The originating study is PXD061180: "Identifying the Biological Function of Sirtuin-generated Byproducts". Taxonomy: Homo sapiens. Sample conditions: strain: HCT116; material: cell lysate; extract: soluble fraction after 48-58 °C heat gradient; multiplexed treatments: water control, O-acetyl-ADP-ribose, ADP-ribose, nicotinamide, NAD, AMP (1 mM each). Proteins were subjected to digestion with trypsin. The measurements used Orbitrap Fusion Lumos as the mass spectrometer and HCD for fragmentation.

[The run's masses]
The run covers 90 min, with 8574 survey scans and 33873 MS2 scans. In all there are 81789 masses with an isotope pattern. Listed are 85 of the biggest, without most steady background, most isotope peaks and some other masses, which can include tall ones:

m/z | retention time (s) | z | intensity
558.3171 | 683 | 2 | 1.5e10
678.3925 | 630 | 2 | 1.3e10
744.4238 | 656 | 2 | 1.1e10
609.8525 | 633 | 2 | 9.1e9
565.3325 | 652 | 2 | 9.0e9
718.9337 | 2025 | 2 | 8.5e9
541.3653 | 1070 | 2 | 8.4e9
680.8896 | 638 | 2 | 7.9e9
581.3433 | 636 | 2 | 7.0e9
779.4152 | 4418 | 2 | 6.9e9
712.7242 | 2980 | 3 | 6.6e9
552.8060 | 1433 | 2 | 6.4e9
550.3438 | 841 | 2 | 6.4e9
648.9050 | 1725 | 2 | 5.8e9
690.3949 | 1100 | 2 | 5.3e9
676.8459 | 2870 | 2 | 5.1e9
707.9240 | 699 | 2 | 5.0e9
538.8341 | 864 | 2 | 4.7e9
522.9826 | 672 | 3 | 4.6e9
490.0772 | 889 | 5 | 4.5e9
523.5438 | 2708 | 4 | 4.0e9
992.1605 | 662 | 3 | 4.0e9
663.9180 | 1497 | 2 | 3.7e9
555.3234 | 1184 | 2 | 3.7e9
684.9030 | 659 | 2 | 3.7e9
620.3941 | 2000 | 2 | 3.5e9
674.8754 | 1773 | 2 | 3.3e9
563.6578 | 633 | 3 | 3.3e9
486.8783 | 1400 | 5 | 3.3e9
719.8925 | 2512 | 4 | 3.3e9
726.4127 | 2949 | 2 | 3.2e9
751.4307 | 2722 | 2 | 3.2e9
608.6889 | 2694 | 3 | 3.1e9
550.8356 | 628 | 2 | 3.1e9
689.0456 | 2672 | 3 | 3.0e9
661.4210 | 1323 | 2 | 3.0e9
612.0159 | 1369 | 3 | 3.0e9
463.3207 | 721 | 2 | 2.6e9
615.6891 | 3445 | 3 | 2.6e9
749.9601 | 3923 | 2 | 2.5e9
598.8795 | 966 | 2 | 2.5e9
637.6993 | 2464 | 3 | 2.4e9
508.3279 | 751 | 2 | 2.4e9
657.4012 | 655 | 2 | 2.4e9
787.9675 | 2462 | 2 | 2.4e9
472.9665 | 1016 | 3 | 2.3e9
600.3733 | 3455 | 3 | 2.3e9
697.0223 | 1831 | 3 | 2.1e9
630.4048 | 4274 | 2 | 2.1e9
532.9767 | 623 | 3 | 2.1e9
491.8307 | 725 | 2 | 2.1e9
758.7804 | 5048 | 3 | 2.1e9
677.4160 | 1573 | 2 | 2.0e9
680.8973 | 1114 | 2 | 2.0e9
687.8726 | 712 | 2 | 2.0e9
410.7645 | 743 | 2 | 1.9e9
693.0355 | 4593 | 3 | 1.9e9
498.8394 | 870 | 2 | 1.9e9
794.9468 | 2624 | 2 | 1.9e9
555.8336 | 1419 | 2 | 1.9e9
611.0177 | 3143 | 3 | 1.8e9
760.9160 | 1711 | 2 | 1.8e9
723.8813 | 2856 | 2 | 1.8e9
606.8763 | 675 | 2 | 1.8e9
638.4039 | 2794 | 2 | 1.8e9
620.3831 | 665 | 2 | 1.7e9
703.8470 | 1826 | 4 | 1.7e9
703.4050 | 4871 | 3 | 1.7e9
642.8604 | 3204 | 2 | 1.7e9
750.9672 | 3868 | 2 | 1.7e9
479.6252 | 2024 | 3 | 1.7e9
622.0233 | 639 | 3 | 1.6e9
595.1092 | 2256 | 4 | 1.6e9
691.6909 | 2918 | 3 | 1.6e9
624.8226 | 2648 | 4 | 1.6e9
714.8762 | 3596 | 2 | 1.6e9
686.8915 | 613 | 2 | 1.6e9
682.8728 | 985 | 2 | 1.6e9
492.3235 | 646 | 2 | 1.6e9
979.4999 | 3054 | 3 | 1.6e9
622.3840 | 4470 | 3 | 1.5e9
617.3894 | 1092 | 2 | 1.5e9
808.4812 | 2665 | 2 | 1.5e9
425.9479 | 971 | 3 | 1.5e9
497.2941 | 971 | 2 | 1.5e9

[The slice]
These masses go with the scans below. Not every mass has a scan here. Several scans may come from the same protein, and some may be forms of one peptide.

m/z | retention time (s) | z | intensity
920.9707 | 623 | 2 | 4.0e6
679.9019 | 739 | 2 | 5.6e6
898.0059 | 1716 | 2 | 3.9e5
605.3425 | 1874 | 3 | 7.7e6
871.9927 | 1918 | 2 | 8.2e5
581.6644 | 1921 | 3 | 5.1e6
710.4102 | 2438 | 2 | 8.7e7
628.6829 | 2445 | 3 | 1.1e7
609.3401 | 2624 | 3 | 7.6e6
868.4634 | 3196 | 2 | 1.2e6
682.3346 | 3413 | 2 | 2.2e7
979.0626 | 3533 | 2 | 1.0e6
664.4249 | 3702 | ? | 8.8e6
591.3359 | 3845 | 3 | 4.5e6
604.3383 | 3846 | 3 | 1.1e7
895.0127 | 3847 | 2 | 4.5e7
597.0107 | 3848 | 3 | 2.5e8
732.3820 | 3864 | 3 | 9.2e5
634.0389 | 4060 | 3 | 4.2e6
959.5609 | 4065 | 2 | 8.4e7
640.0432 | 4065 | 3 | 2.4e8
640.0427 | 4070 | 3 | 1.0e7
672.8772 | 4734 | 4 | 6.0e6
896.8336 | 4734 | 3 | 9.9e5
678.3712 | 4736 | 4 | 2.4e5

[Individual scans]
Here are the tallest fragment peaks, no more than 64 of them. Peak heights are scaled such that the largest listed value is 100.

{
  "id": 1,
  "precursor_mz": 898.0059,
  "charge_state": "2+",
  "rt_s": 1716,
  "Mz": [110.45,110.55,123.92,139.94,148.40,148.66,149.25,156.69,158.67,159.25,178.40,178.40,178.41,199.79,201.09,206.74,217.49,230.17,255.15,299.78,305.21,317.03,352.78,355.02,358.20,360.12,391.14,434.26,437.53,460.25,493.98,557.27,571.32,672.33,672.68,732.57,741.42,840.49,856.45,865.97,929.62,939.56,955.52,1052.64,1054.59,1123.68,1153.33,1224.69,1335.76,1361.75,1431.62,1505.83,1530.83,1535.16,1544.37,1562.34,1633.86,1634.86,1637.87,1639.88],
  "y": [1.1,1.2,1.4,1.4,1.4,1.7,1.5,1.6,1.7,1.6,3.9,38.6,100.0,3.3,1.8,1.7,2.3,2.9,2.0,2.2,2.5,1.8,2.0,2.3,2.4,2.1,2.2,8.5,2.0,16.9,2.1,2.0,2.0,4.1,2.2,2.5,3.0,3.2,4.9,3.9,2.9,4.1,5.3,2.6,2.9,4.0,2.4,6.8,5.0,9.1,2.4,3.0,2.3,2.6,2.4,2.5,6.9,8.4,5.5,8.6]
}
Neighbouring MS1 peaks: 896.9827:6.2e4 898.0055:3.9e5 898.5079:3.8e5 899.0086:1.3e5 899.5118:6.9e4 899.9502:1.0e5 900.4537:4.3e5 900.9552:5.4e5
Identified fragments:
460.25 y4
672.33 y6
856.45 y8
955.52 y9
1054.59 y10
1224.69 y12
1361.75 y13
434.26 b1
571.32 b2
741.42 b4
840.49 b5
939.56 b6
1052.64 b7
1123.68 b8
1335.76 b10
255.15 y2-17
557.27 y5-18
1505.83 b12-18
305.21 whole tag
Plausible peptides:
  [TMTpro]-EHGLVVIAPDTSPR [firm, 99%]
Protein: S-formylglutathione hydrolase (ESD, P10768)

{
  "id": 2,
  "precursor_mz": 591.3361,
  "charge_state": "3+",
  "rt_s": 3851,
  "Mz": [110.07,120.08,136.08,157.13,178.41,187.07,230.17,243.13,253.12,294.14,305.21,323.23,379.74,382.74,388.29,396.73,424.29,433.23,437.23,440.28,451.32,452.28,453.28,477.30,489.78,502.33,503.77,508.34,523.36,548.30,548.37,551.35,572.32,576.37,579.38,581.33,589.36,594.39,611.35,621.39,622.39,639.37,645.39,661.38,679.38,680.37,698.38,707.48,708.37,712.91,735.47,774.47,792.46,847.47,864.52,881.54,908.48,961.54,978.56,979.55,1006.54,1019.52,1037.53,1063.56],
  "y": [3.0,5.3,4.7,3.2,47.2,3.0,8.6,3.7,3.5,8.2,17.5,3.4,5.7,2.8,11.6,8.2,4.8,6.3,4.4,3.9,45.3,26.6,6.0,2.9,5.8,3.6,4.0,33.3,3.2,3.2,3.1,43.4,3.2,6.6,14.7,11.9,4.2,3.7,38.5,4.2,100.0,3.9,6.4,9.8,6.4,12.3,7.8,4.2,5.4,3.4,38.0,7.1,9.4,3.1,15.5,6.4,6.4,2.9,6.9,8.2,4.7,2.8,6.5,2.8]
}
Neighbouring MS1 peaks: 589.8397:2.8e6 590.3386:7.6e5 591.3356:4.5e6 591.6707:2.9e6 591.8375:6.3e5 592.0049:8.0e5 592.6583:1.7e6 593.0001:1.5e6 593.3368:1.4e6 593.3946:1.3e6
Identified fragments:
451.32 y1
611.35 y2
698.38 y3
908.48 y5
1037.53 y6
452.28 b1
551.35 b2
622.39 b3
735.47 b4
864.52 b5
961.54 b6
680.37 y3-18
1019.52 y6-18
424.29 a1
523.36 a2
594.39 a3
707.48 a4
243.13 int LE
120.08 imm(F)
305.21 whole tag
Plausible peptides:
  [TMTpro]-FVALEN[Ammonia-loss]ISC[Carbamidomethyl]K[TMTpro] [tentative, 60%]
Protein: Nuclear protein localization protein 4 homolog (NPLOC4, Q8TAT6), if the peptide is right

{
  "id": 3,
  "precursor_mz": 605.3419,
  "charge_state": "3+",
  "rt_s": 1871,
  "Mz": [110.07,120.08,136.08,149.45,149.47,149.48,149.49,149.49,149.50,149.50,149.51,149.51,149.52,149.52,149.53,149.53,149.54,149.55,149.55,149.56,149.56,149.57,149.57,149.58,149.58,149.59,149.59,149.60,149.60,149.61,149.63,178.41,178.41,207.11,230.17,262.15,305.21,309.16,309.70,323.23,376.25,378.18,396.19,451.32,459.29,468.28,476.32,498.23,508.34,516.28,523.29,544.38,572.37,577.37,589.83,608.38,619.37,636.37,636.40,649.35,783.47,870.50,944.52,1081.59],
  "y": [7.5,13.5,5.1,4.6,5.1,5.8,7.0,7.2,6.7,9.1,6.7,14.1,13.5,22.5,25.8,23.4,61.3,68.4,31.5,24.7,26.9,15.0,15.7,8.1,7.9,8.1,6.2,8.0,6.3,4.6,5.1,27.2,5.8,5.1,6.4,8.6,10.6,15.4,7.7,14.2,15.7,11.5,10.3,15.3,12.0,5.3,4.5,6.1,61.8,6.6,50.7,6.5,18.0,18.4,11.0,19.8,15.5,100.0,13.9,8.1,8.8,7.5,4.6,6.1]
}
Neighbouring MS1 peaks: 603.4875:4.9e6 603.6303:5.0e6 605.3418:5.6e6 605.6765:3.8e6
Identified fragments:
451.32 y1
508.34 y2
636.40 y3
783.47 y4
870.50 y5
1081.59 y7
589.83 y8(2+)
376.25 b1
523.29 b2
636.37 b3
944.52 b6
619.37 y3-17
459.29 b2-64
572.37 b3-64
608.38 a3
309.16 int PPN
396.19 int PPNS
120.08 imm(F)
305.21 whole tag
Plausible peptides:
  [TMTpro]-AM[Oxidation]LPPNSFQGK[TMTpro] [firm, 99%]
Protein: 2,4-dienoyl-CoA reductase [(3E)-enoyl-CoA-producing], mitochondrial (DECR1, Q16698)

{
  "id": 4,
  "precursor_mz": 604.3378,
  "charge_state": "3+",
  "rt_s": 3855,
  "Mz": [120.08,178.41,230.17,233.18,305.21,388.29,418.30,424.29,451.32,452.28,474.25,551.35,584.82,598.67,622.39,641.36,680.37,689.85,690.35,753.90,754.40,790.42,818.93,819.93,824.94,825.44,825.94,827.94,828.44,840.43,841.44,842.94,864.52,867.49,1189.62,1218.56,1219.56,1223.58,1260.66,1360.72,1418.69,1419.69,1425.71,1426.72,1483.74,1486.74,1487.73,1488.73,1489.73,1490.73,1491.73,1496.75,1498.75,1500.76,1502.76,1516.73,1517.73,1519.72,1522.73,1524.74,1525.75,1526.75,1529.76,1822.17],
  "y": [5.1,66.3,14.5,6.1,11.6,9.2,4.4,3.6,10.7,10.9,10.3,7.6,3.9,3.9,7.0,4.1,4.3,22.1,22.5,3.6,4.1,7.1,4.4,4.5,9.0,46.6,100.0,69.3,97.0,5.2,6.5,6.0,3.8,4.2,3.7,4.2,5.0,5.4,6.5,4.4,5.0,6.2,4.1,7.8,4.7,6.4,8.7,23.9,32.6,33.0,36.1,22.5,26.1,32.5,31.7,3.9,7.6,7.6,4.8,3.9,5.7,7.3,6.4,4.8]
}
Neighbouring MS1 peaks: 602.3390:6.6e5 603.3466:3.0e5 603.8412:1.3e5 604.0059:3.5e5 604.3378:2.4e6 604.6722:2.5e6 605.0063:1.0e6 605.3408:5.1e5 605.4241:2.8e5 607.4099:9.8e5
Identified fragments: none
Plausible peptides: no reliable match

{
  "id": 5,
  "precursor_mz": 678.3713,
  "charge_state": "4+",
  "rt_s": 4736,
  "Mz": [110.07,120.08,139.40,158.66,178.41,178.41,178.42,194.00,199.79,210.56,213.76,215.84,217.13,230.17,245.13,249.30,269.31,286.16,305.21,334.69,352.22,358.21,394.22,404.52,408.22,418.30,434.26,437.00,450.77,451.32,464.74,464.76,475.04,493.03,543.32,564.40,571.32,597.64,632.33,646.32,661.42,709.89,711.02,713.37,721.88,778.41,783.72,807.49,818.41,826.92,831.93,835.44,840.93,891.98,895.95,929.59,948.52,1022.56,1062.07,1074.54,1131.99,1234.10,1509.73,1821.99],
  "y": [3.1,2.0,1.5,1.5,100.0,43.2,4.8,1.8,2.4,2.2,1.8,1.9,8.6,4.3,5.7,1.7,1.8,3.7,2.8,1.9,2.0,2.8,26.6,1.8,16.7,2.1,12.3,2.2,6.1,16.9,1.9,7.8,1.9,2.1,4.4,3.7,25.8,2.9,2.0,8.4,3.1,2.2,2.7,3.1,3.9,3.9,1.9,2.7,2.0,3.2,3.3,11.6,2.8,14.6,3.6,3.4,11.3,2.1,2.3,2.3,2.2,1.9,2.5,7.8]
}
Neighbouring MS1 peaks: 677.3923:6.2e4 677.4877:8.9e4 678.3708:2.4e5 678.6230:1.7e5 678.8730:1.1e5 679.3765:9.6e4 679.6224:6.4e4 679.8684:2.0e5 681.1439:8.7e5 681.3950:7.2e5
Identified fragments:
451.32 y1
564.40 y2
807.49 y4
721.88 y9(2+)
778.41 y10(2+)
835.44 y11(2+)
891.98 y12(2+)
948.52 y13(2+)
434.26 b1
571.32 b2
286.16 b2(2+)
334.69 b3(2+)
408.22 b4(2+)
464.76 b5(2+)
831.93 b11(2+)
895.95 b12(2+)
661.42 y3-17
713.37 y9-17(2+)
826.92 y11-17(2+)
1062.07 y15-17(2+)
543.32 a2
358.21 int PFI
110.07 imm(H)
120.08 imm(F)
305.21 whole tag
Plausible peptides:
  [TMTpro]-EHPFILNLQEDQIENLK[TMTpro] with a sodium ion in place of a proton (+21.982 Da) (unlocalised) [good, 90%]
Protein: Probable ATP-dependent RNA helicase DDX59 (DDX59, Q5T1V6)

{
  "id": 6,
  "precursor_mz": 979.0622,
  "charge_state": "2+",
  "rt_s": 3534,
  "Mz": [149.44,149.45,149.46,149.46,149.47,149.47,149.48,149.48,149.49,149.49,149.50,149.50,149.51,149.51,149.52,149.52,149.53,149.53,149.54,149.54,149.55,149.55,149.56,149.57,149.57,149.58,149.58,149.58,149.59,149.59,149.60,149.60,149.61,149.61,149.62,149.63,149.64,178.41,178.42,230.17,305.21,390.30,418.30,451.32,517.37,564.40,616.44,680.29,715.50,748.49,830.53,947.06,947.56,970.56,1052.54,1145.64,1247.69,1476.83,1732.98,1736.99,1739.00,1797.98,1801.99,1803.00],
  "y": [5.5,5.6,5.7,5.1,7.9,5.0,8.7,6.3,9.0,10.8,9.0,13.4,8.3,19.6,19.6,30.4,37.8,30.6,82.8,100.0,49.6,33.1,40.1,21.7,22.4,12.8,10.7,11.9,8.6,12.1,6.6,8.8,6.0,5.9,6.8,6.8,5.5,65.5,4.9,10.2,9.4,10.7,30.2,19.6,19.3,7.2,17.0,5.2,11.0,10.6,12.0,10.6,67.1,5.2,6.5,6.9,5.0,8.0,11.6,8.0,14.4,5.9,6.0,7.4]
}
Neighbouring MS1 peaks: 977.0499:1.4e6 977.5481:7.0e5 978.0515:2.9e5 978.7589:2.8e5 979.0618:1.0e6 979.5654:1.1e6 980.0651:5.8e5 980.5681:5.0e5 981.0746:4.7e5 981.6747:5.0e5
Identified fragments:
451.32 y1
564.40 y2
418.30 b1
517.37 b2
616.44 b3
715.50 b4
830.53 b5
1145.64 b8
748.49 y4-64
390.30 a1
947.06 prec-64(2+)
970.56 prec-17(2+)
305.21 whole tag
Plausible peptides:
  [TMTpro]-IVVVDEADTM[Oxidation]LK[TMTpro] [good, 90%]
Protein: Probable ATP-dependent RNA helicase DDX59 (DDX59, Q5T1V6)

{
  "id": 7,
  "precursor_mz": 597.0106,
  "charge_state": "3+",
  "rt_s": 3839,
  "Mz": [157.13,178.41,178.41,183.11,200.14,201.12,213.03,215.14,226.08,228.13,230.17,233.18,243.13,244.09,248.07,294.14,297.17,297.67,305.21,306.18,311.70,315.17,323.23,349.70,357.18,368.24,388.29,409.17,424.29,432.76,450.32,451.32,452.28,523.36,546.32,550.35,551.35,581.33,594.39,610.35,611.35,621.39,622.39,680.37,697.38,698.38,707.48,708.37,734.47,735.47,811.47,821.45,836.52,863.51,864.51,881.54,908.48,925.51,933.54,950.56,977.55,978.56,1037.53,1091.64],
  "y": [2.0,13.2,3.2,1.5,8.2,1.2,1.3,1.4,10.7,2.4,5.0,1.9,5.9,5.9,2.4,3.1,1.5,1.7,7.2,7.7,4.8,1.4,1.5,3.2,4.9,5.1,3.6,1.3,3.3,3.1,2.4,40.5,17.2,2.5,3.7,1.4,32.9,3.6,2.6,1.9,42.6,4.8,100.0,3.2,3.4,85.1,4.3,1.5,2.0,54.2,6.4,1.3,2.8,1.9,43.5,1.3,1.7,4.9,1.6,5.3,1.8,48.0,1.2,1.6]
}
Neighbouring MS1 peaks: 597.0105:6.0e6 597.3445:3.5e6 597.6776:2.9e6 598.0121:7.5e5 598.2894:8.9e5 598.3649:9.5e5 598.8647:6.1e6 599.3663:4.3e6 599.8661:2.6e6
Identified fragments:
451.32 y1
611.35 y2
306.18 y2(2+)
698.38 y3
349.70 y3(2+)
811.47 y4
925.51 y5
452.28 b1
551.35 b2
622.39 b3
735.47 b4
864.51 b5
978.56 b6
1091.64 b7
297.67 y2-17(2+)
680.37 y3-18
908.48 y5-17
1037.53 y6-17
424.29 a1
523.36 a2
594.39 a3
707.48 a4
836.52 a5
950.56 a6
183.11 int IS-18
200.14 int NI-28
201.12 int IS
215.14 int LE-28
226.08 int EN-18
228.13 int NI
243.13 int LE
244.09 int EN
248.07 int SC[Carbamidomethyl]
315.17 int NIS
357.18 int LEN
305.21 whole tag
Plausible peptides:
  [TMTpro]-FVALENISC[Carbamidomethyl]K[TMTpro] [firm, 99%]
Protein: Nuclear protein localization protein 4 homolog (NPLOC4, Q8TAT6)

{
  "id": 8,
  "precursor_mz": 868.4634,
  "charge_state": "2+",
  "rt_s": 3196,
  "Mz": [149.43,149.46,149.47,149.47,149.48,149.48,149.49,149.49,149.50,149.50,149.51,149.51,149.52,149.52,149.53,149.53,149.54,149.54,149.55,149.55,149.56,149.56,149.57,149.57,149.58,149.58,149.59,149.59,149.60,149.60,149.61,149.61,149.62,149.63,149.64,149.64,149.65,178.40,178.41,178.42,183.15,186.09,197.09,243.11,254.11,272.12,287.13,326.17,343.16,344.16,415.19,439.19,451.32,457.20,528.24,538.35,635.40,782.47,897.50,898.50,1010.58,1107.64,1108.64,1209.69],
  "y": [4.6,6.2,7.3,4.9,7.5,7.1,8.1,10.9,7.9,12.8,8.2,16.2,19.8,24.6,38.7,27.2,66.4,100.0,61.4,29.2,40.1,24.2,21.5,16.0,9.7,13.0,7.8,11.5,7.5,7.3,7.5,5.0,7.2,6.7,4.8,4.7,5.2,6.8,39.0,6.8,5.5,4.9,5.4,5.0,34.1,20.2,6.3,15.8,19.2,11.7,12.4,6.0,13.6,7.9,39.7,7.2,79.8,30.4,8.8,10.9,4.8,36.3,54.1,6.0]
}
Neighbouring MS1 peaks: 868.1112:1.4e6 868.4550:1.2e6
Identified fragments:
451.32 y1
538.35 y2
635.40 y3
782.47 y4
897.50 y5
1010.58 y6
1107.64 y7
272.12 b3
343.16 b4
457.20 b5
528.24 b6
197.09 b2-18
254.11 b3-18
439.19 b5-18
243.11 int GAN
287.13 int NAT
326.17 int PLD
344.16 int TGAN
Plausible peptides:
  [Acetyl]-ATGANATPLDFPSK[TMTpro] [firm, 99%]
Protein: Splicing factor 1 (SF1, Q15637)

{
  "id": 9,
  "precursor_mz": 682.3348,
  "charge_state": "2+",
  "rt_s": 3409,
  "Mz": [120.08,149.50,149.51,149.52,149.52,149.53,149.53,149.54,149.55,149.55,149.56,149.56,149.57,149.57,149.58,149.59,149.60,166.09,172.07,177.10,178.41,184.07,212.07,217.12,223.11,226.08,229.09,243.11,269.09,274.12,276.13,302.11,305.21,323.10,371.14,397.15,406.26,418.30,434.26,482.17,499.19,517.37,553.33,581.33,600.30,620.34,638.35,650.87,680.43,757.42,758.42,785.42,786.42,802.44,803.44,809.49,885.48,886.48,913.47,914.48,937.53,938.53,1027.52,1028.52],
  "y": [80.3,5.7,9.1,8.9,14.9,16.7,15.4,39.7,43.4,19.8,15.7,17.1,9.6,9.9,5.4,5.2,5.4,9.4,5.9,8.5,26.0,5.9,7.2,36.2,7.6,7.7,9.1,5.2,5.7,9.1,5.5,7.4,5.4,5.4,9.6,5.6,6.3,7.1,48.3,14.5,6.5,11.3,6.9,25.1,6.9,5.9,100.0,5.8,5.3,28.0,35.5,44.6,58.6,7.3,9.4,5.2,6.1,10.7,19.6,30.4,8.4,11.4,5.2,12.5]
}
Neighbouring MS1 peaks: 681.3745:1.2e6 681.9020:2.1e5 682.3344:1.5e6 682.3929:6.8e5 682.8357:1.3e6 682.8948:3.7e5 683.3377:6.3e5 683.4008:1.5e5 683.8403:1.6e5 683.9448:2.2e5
Identified fragments:
166.09 y1
223.11 y2
434.26 b1
581.33 b2
638.35 b3
785.42 b4
913.47 b5
1027.52 b6
620.34 b3-18
406.26 a1
553.33 a2
757.42 a4
885.48 a5
120.08 imm(F)
305.21 whole tag
Plausible peptides:
  [TMTpro]-EFGFQNNGF [firm, 99%]
Protein: Nuclear protein localization protein 4 homolog (NPLOC4, Q8TAT6)

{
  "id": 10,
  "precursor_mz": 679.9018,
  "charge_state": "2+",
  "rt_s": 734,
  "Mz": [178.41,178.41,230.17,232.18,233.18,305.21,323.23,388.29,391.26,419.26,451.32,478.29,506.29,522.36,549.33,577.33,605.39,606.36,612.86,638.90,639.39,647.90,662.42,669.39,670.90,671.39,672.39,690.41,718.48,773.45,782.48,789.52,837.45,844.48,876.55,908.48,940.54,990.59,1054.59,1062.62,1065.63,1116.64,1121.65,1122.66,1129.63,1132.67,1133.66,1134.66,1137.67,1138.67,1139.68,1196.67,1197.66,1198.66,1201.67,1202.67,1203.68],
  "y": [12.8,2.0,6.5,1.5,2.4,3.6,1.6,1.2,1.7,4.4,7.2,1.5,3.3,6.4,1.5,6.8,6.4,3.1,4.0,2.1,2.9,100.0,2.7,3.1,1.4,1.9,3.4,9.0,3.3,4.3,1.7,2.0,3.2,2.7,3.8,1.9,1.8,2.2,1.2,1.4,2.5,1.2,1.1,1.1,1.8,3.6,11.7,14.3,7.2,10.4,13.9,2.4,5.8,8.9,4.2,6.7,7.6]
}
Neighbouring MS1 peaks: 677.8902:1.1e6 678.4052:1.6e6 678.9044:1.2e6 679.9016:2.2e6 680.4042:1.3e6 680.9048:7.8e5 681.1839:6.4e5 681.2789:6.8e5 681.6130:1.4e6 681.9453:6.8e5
Identified fragments:
451.32 y1
522.36 y2
669.39 y3
782.48 y4
940.54 y6
419.26 b1
506.29 b2
577.33 b3
690.41 b4
837.45 b5
908.48 b6
605.39 y3-64
718.48 y4-64
789.52 y5-64
876.55 y6-64
773.45 b5-64
844.48 b6-64
391.26 a1
478.29 a2
549.33 a3
662.42 a4
647.90 prec-64(2+)
670.90 prec-18(2+)
671.39 prec-17(2+)
305.21 whole tag
Plausible peptides:
  [TMTpro]-NSALM[Oxidation]AK[TMTpro] [firm, 99%]
Protein: Pleiotropic regulator 1 (PLRG1, O43660)

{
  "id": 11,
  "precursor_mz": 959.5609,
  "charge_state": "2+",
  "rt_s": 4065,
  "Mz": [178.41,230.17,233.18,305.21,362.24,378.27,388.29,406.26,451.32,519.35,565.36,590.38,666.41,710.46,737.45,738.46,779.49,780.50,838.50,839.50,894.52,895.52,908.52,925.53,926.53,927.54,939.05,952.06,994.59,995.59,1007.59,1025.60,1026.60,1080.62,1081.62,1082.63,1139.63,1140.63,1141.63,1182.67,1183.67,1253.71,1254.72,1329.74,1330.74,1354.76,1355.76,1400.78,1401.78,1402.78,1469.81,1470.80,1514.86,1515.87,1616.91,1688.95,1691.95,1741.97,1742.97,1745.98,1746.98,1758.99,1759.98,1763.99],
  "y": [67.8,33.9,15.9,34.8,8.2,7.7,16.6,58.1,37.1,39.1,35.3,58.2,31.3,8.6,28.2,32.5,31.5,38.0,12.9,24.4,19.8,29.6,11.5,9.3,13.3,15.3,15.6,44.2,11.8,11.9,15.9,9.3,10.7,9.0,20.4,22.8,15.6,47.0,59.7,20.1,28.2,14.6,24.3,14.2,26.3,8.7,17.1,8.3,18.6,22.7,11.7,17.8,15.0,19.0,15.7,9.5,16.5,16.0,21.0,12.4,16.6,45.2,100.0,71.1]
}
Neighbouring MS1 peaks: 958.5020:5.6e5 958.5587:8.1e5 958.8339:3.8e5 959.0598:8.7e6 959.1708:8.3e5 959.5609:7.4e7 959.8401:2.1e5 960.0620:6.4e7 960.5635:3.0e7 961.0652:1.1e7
Identified fragments:
451.32 y1
565.36 y2
666.41 y3
779.49 y4
894.52 y5
1080.62 y7
406.26 b1
519.35 b2
590.38 b3
737.45 b4
838.50 b5
925.53 b6
1139.63 b8
378.27 a1
305.21 whole tag
Plausible peptides:
  [TMTpro]-TLAFTSVDLTNK[TMTpro] [firm, 99%]
Protein: Acyl-coenzyme A thioesterase 13 (ACOT13, Q9NPJ3)

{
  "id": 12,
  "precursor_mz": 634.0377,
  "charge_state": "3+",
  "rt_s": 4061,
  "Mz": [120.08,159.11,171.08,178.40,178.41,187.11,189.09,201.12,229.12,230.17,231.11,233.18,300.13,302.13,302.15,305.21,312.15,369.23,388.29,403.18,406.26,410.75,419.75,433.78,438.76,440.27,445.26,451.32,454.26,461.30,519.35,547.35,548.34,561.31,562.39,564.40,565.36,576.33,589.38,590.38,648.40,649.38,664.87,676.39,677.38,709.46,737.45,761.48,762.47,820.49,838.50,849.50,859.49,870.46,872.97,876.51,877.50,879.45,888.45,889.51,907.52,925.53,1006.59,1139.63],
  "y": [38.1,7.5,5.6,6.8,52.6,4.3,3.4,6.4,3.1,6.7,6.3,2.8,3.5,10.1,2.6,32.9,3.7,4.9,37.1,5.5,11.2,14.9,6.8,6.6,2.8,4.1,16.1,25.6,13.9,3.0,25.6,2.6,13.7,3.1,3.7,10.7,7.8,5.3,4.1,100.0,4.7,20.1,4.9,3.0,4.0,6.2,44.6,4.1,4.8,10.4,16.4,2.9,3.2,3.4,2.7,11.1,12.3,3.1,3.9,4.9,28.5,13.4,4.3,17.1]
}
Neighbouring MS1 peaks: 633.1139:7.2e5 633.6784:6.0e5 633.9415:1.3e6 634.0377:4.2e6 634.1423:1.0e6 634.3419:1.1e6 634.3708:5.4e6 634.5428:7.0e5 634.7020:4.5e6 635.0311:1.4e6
Relative to scan 11, this peptide measures about 18.02 Da lighter. Recurring here: that scan's b2, b3, b4, b5, b6, b8, y1 and y2. Shifted by that mass: that scan's y3 to 648.40, y4 to 761.48, y5 to 876.51.
Identified fragments:
451.32 y1
565.36 y2
648.40 y3
761.48 y4
876.51 y5
438.76 y5(2+)
406.26 b1
519.35 b2
590.38 b3
737.45 b4
838.50 b5
925.53 b6
1139.63 b8
547.35 y2-18
548.34 y2-17
859.49 y5-17
820.49 b5-18
907.52 b6-18
1006.59 b7-18
562.39 a3
709.46 a4
159.11 int SV-28
171.08 int TS-18
187.11 int SV
189.09 int TS
201.12 int DL-28
229.12 int DL
302.13 int SVD
312.15 int DLT[Dehydrated]
403.18 int TSVD
120.08 imm(F)
305.21 whole tag
Plausible peptides:
  [TMTpro]-TLAFTSVDLT[Dehydrated]NK[TMTpro] [fair, 80%]
Protein: Acyl-coenzyme A thioesterase 13 (ACOT13, Q9NPJ3), if the peptide is right

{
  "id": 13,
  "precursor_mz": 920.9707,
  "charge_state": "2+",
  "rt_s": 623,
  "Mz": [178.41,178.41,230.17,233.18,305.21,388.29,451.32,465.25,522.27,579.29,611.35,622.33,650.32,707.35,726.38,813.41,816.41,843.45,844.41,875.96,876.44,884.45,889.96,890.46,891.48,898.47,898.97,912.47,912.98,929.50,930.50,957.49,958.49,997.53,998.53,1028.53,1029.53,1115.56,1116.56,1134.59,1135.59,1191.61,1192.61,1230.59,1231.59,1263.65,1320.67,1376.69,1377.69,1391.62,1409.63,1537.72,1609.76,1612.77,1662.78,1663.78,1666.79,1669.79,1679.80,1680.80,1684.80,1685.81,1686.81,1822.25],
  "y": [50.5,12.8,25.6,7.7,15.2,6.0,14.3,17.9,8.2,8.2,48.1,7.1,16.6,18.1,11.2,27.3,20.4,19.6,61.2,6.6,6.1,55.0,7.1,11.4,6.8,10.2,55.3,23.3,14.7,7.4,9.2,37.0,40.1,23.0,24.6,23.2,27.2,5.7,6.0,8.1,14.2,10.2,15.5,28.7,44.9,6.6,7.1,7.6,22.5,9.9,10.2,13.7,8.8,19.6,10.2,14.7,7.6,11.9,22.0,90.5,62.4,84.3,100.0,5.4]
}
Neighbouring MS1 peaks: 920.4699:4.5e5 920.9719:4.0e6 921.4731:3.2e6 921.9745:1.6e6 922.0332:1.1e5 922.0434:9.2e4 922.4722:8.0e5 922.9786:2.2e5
Identified fragments:
451.32 y1
611.35 y2
726.38 y3
813.41 y4
884.45 y5
997.53 y6
1134.59 y7
1191.61 y8
1376.69 y11
465.25 b1
522.27 b2
579.29 b3
650.32 b4
707.35 b5
844.41 b6
957.49 b7
1028.53 b8
1115.56 b9
1230.59 b10
622.33 a4
816.41 a6
929.50 a7
305.21 whole tag
958.49 b7 isotope
998.53 y6 isotope
1029.53 b8 isotope
1116.56 b9 isotope
Plausible peptides:
  [TMTpro]-C[Carbamidomethyl]GGAGHIASDC[Carbamidomethyl]K[TMTpro] [firm, 99%]
Protein: Splicing factor 1 (SF1, Q15637)

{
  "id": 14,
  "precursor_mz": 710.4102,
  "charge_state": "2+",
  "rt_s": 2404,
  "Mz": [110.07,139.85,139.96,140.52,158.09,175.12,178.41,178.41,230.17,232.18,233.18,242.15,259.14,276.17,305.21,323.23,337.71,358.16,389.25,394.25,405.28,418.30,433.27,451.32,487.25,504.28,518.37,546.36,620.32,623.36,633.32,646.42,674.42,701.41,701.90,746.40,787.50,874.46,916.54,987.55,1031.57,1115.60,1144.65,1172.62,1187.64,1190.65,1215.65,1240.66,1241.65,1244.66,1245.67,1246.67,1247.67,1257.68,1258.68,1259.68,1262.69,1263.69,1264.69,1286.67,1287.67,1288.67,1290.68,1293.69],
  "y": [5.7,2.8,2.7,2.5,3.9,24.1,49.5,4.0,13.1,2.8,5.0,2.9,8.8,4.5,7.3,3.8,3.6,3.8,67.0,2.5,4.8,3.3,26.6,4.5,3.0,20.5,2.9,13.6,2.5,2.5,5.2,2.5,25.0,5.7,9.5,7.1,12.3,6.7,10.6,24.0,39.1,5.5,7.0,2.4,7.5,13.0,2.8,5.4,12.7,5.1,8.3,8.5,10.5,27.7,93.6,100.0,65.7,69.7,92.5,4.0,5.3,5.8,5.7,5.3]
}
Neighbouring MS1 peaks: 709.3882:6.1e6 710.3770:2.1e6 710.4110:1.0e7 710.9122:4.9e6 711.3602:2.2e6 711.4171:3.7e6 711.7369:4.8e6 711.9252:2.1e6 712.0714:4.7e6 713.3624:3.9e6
Identified fragments:
175.12 y1
276.17 y2
389.25 y3
504.28 y4
633.32 y5
746.40 y6
874.46 y7
987.55 y8
433.27 b1
546.36 b2
674.42 b3
787.50 b4
916.54 b5
1031.57 b6
1144.65 b7
158.09 y1-17
259.14 y2-17
487.25 y4-17
405.28 a1
518.37 a2
646.42 a3
701.41 prec-18(2+)
701.90 prec-17(2+)
358.16 int IED
305.21 whole tag
Plausible peptides:
  [TMTpro]-QLQIEDLTR [firm, 99%]
Protein: Splicing factor 1 (SF1, Q15637)

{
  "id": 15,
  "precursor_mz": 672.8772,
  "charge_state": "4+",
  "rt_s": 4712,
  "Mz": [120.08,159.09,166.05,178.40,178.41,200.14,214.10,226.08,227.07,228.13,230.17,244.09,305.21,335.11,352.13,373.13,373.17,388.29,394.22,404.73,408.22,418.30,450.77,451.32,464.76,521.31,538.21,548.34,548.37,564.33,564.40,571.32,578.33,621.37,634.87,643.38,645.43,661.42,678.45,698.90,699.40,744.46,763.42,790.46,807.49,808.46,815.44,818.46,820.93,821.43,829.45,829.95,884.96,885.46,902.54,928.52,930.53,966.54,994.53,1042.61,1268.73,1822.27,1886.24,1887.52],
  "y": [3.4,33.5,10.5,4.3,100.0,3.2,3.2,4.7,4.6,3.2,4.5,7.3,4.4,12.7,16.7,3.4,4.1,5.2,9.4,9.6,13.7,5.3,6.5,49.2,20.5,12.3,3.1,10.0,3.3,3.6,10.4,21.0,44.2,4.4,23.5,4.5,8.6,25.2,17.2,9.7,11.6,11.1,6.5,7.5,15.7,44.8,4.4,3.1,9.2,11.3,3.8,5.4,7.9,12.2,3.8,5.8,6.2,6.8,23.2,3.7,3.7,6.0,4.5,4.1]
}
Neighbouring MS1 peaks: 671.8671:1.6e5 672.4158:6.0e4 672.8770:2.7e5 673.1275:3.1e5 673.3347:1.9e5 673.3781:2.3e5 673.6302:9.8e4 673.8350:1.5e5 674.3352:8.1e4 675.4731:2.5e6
Against scan 5, this peptide measures about 21.98 Da lighter. Shared peaks include that scan's b2, b4(2+), b5(2+), y1, y2 and y4. Moved by the same mass, divided by the ion's charge: scan 5's b11(2+) to 820.93, b12(2+) to 884.96.
Identified fragments:
451.32 y1
564.40 y2
678.45 y3
807.49 y4
571.32 b2
815.44 b4
408.22 b4(2+)
928.52 b5
464.76 b5(2+)
521.31 b6(2+)
578.33 b7(2+)
1268.73 b8
634.87 b8(2+)
698.90 b9(2+)
763.42 b10(2+)
820.93 b11(2+)
884.96 b12(2+)
661.42 y3-17
790.46 y4-17
200.14 int LN-28
228.13 int LN
244.09 int DQ
373.13 int QED
120.08 imm(F)
305.21 whole tag
699.40 b9(2+) isotope
821.43 b11(2+) isotope
885.46 b12(2+) isotope
Plausible peptides:
  [TMTpro]-EHPFILNLQEDQIENLK[TMTpro] [firm, 99%]
Protein: Probable ATP-dependent RNA helicase DDX59 (DDX59, Q5T1V6)

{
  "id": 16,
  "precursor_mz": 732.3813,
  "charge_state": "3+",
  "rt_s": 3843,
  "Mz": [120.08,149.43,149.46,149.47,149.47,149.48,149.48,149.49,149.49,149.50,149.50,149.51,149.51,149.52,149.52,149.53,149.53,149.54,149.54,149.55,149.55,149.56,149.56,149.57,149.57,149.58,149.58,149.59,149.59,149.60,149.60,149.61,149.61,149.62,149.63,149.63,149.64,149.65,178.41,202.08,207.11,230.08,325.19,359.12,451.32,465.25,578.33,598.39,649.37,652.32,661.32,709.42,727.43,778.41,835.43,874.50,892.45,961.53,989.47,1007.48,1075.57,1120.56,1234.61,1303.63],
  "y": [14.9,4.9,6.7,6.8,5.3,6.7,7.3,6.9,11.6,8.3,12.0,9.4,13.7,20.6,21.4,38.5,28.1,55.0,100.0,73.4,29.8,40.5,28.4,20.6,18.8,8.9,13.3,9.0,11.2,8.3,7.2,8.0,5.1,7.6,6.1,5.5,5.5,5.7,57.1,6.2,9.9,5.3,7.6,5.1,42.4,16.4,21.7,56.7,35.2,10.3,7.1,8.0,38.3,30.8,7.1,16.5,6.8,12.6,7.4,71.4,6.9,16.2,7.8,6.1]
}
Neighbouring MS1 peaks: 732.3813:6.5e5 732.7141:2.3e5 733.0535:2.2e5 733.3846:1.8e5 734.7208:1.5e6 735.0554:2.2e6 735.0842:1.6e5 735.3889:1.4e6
Identified fragments:
451.32 y1
598.39 y2
727.43 y3
874.50 y4
961.53 y5
1075.57 y6
465.25 b1
578.33 b2
649.37 b3
778.41 b4
835.43 b5
892.45 b6
1007.48 b7
1120.56 b8
1234.61 b9
709.42 y3-18
989.47 b7-18
1303.63 b10-18
230.08 int GGD
359.12 int EGGD
120.08 imm(F)
Plausible peptides:
  [TMTpro]-C[Carbamidomethyl]LAEGGDLNSFEFK[TMTpro] [firm, 99%]
Protein: Protein lin-9 homolog (LIN9, Q5TKA1)

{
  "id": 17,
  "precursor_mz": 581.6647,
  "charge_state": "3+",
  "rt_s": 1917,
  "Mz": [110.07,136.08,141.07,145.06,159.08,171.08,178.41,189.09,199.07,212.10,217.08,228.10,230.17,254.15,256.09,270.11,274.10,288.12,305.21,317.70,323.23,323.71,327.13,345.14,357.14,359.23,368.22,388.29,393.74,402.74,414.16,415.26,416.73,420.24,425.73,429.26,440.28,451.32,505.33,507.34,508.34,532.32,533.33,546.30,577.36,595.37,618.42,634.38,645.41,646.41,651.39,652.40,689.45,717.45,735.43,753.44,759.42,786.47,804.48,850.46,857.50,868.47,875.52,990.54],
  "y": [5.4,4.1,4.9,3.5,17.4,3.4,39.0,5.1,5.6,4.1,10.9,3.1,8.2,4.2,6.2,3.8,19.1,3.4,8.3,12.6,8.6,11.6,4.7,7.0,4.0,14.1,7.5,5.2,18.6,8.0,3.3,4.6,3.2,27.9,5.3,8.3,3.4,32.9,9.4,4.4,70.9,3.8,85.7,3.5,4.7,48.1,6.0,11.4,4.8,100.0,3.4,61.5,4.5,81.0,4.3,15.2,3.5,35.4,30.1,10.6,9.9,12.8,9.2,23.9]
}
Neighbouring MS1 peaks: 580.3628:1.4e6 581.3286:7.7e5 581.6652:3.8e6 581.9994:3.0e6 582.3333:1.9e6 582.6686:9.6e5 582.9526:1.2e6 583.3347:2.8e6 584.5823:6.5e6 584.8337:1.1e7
Identified fragments:
451.32 y1
508.34 y2
595.37 y3
652.40 y4
753.44 y5
868.47 y6
420.24 b1
533.33 b2
646.41 b3
717.45 b4
804.48 b5
875.52 b6
990.54 b7
577.36 y3-18
634.38 y4-18
317.70 y4-18(2+)
735.43 y5-18
368.22 y5-18(2+)
850.46 y6-18
425.73 y6-18(2+)
786.47 b5-18
857.50 b6-18
505.33 a2
618.42 a3
689.45 a4
141.07 int AS-18
145.06 int GS
159.08 int AS
189.09 int DT-28
199.07 int DT-18
217.08 int DT
256.09 int SAD-18
270.11 int ADT-18
274.10 int SAD
288.12 int ADT
345.14 int ASAD
305.21 whole tag
Plausible peptides:
  [TMTpro]-DILASADTGSGK[TMTpro] [firm, 99%]
Protein: Probable ATP-dependent RNA helicase DDX59 (DDX59, Q5T1V6)

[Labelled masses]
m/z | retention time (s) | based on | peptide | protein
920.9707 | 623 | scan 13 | [TMTpro]-C[Carbamidomethyl]GGAGHIASDC[Carbamidomethyl]K[TMTpro] | SF1
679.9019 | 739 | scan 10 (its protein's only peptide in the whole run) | [TMTpro]-NSALM[Oxidation]AK[TMTpro] | PLRG1 (rests on one peptide)
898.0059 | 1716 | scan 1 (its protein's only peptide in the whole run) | [TMTpro]-EHGLVVIAPDTSPR | ESD (rests on one peptide)
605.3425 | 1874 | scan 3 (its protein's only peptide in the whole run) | [TMTpro]-AM[Oxidation]LPPNSFQGK[TMTpro] | DECR1 (rests on one peptide)
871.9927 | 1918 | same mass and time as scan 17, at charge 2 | [TMTpro]-DILASADTGSGK[TMTpro] | DDX59
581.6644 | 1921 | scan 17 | [TMTpro]-DILASADTGSGK[TMTpro] | DDX59
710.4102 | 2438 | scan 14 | [TMTpro]-QLQIEDLTR | SF1
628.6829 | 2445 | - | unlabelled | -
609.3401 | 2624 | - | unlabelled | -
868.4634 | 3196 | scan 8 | [Acetyl]-ATGANATPLDFPSK[TMTpro] | SF1
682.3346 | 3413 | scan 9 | [TMTpro]-EFGFQNNGF | NPLOC4
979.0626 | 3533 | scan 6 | [TMTpro]-IVVVDEADTM[Oxidation]LK[TMTpro] | DDX59
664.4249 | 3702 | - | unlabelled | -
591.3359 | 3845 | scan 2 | [TMTpro]-FVALEN[Ammonia-loss]ISC[Carbamidomethyl]K[TMTpro] (uncertain) | NPLOC4, if the peptide is right
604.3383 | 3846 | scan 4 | unlabelled | -
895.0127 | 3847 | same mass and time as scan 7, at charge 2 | [TMTpro]-FVALENISC[Carbamidomethyl]K[TMTpro] | NPLOC4
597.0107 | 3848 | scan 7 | [TMTpro]-FVALENISC[Carbamidomethyl]K[TMTpro] | NPLOC4
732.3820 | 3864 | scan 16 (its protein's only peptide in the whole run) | [TMTpro]-C[Carbamidomethyl]LAEGGDLNSFEFK[TMTpro] | LIN9 (rests on one peptide)
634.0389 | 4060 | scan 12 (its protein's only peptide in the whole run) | [TMTpro]-TLAFTSVDLT[Dehydrated]NK[TMTpro] (uncertain) | ACOT13, if the peptide is right (rests on one peptide)
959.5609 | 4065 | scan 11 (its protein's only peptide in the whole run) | [TMTpro]-TLAFTSVDLTNK[TMTpro] | ACOT13 (rests on one peptide)
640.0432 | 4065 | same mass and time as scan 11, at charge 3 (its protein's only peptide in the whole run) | [TMTpro]-TLAFTSVDLTNK[TMTpro] | ACOT13 (rests on one peptide)
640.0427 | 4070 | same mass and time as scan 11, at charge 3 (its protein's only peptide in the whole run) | [TMTpro]-TLAFTSVDLTNK[TMTpro] | ACOT13 (rests on one peptide)
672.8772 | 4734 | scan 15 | [TMTpro]-EHPFILNLQEDQIENLK[TMTpro] | DDX59
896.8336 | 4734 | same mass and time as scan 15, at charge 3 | [TMTpro]-EHPFILNLQEDQIENLK[TMTpro] | DDX59
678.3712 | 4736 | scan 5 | [TMTpro]-EHPFILNLQEDQIENLK[TMTpro] plus a sodium ion in place of a proton (+21.982 Da), site not determined | DDX59

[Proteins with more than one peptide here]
- Scans 5, 6, 15 and 17: 3 peptides of Probable ATP-dependent RNA helicase DDX59 (DDX59, Q5T1V6). These scans cover residues 170-186, 242-253 and 349-360 of its 619 residues.
- Scans 7 and 9: 2 peptides of Nuclear protein localization protein 4 homolog (NPLOC4, Q8TAT6). These scans cover residues 36-44 and 180-189 of its 608 residues. Scan 2 may belong here too.
- Scans 8, 13 and 14: 3 peptides of Splicing factor 1 (SF1, Q15637). These scans cover residues 2-15, 55-63 and 282-293 of its 639 residues.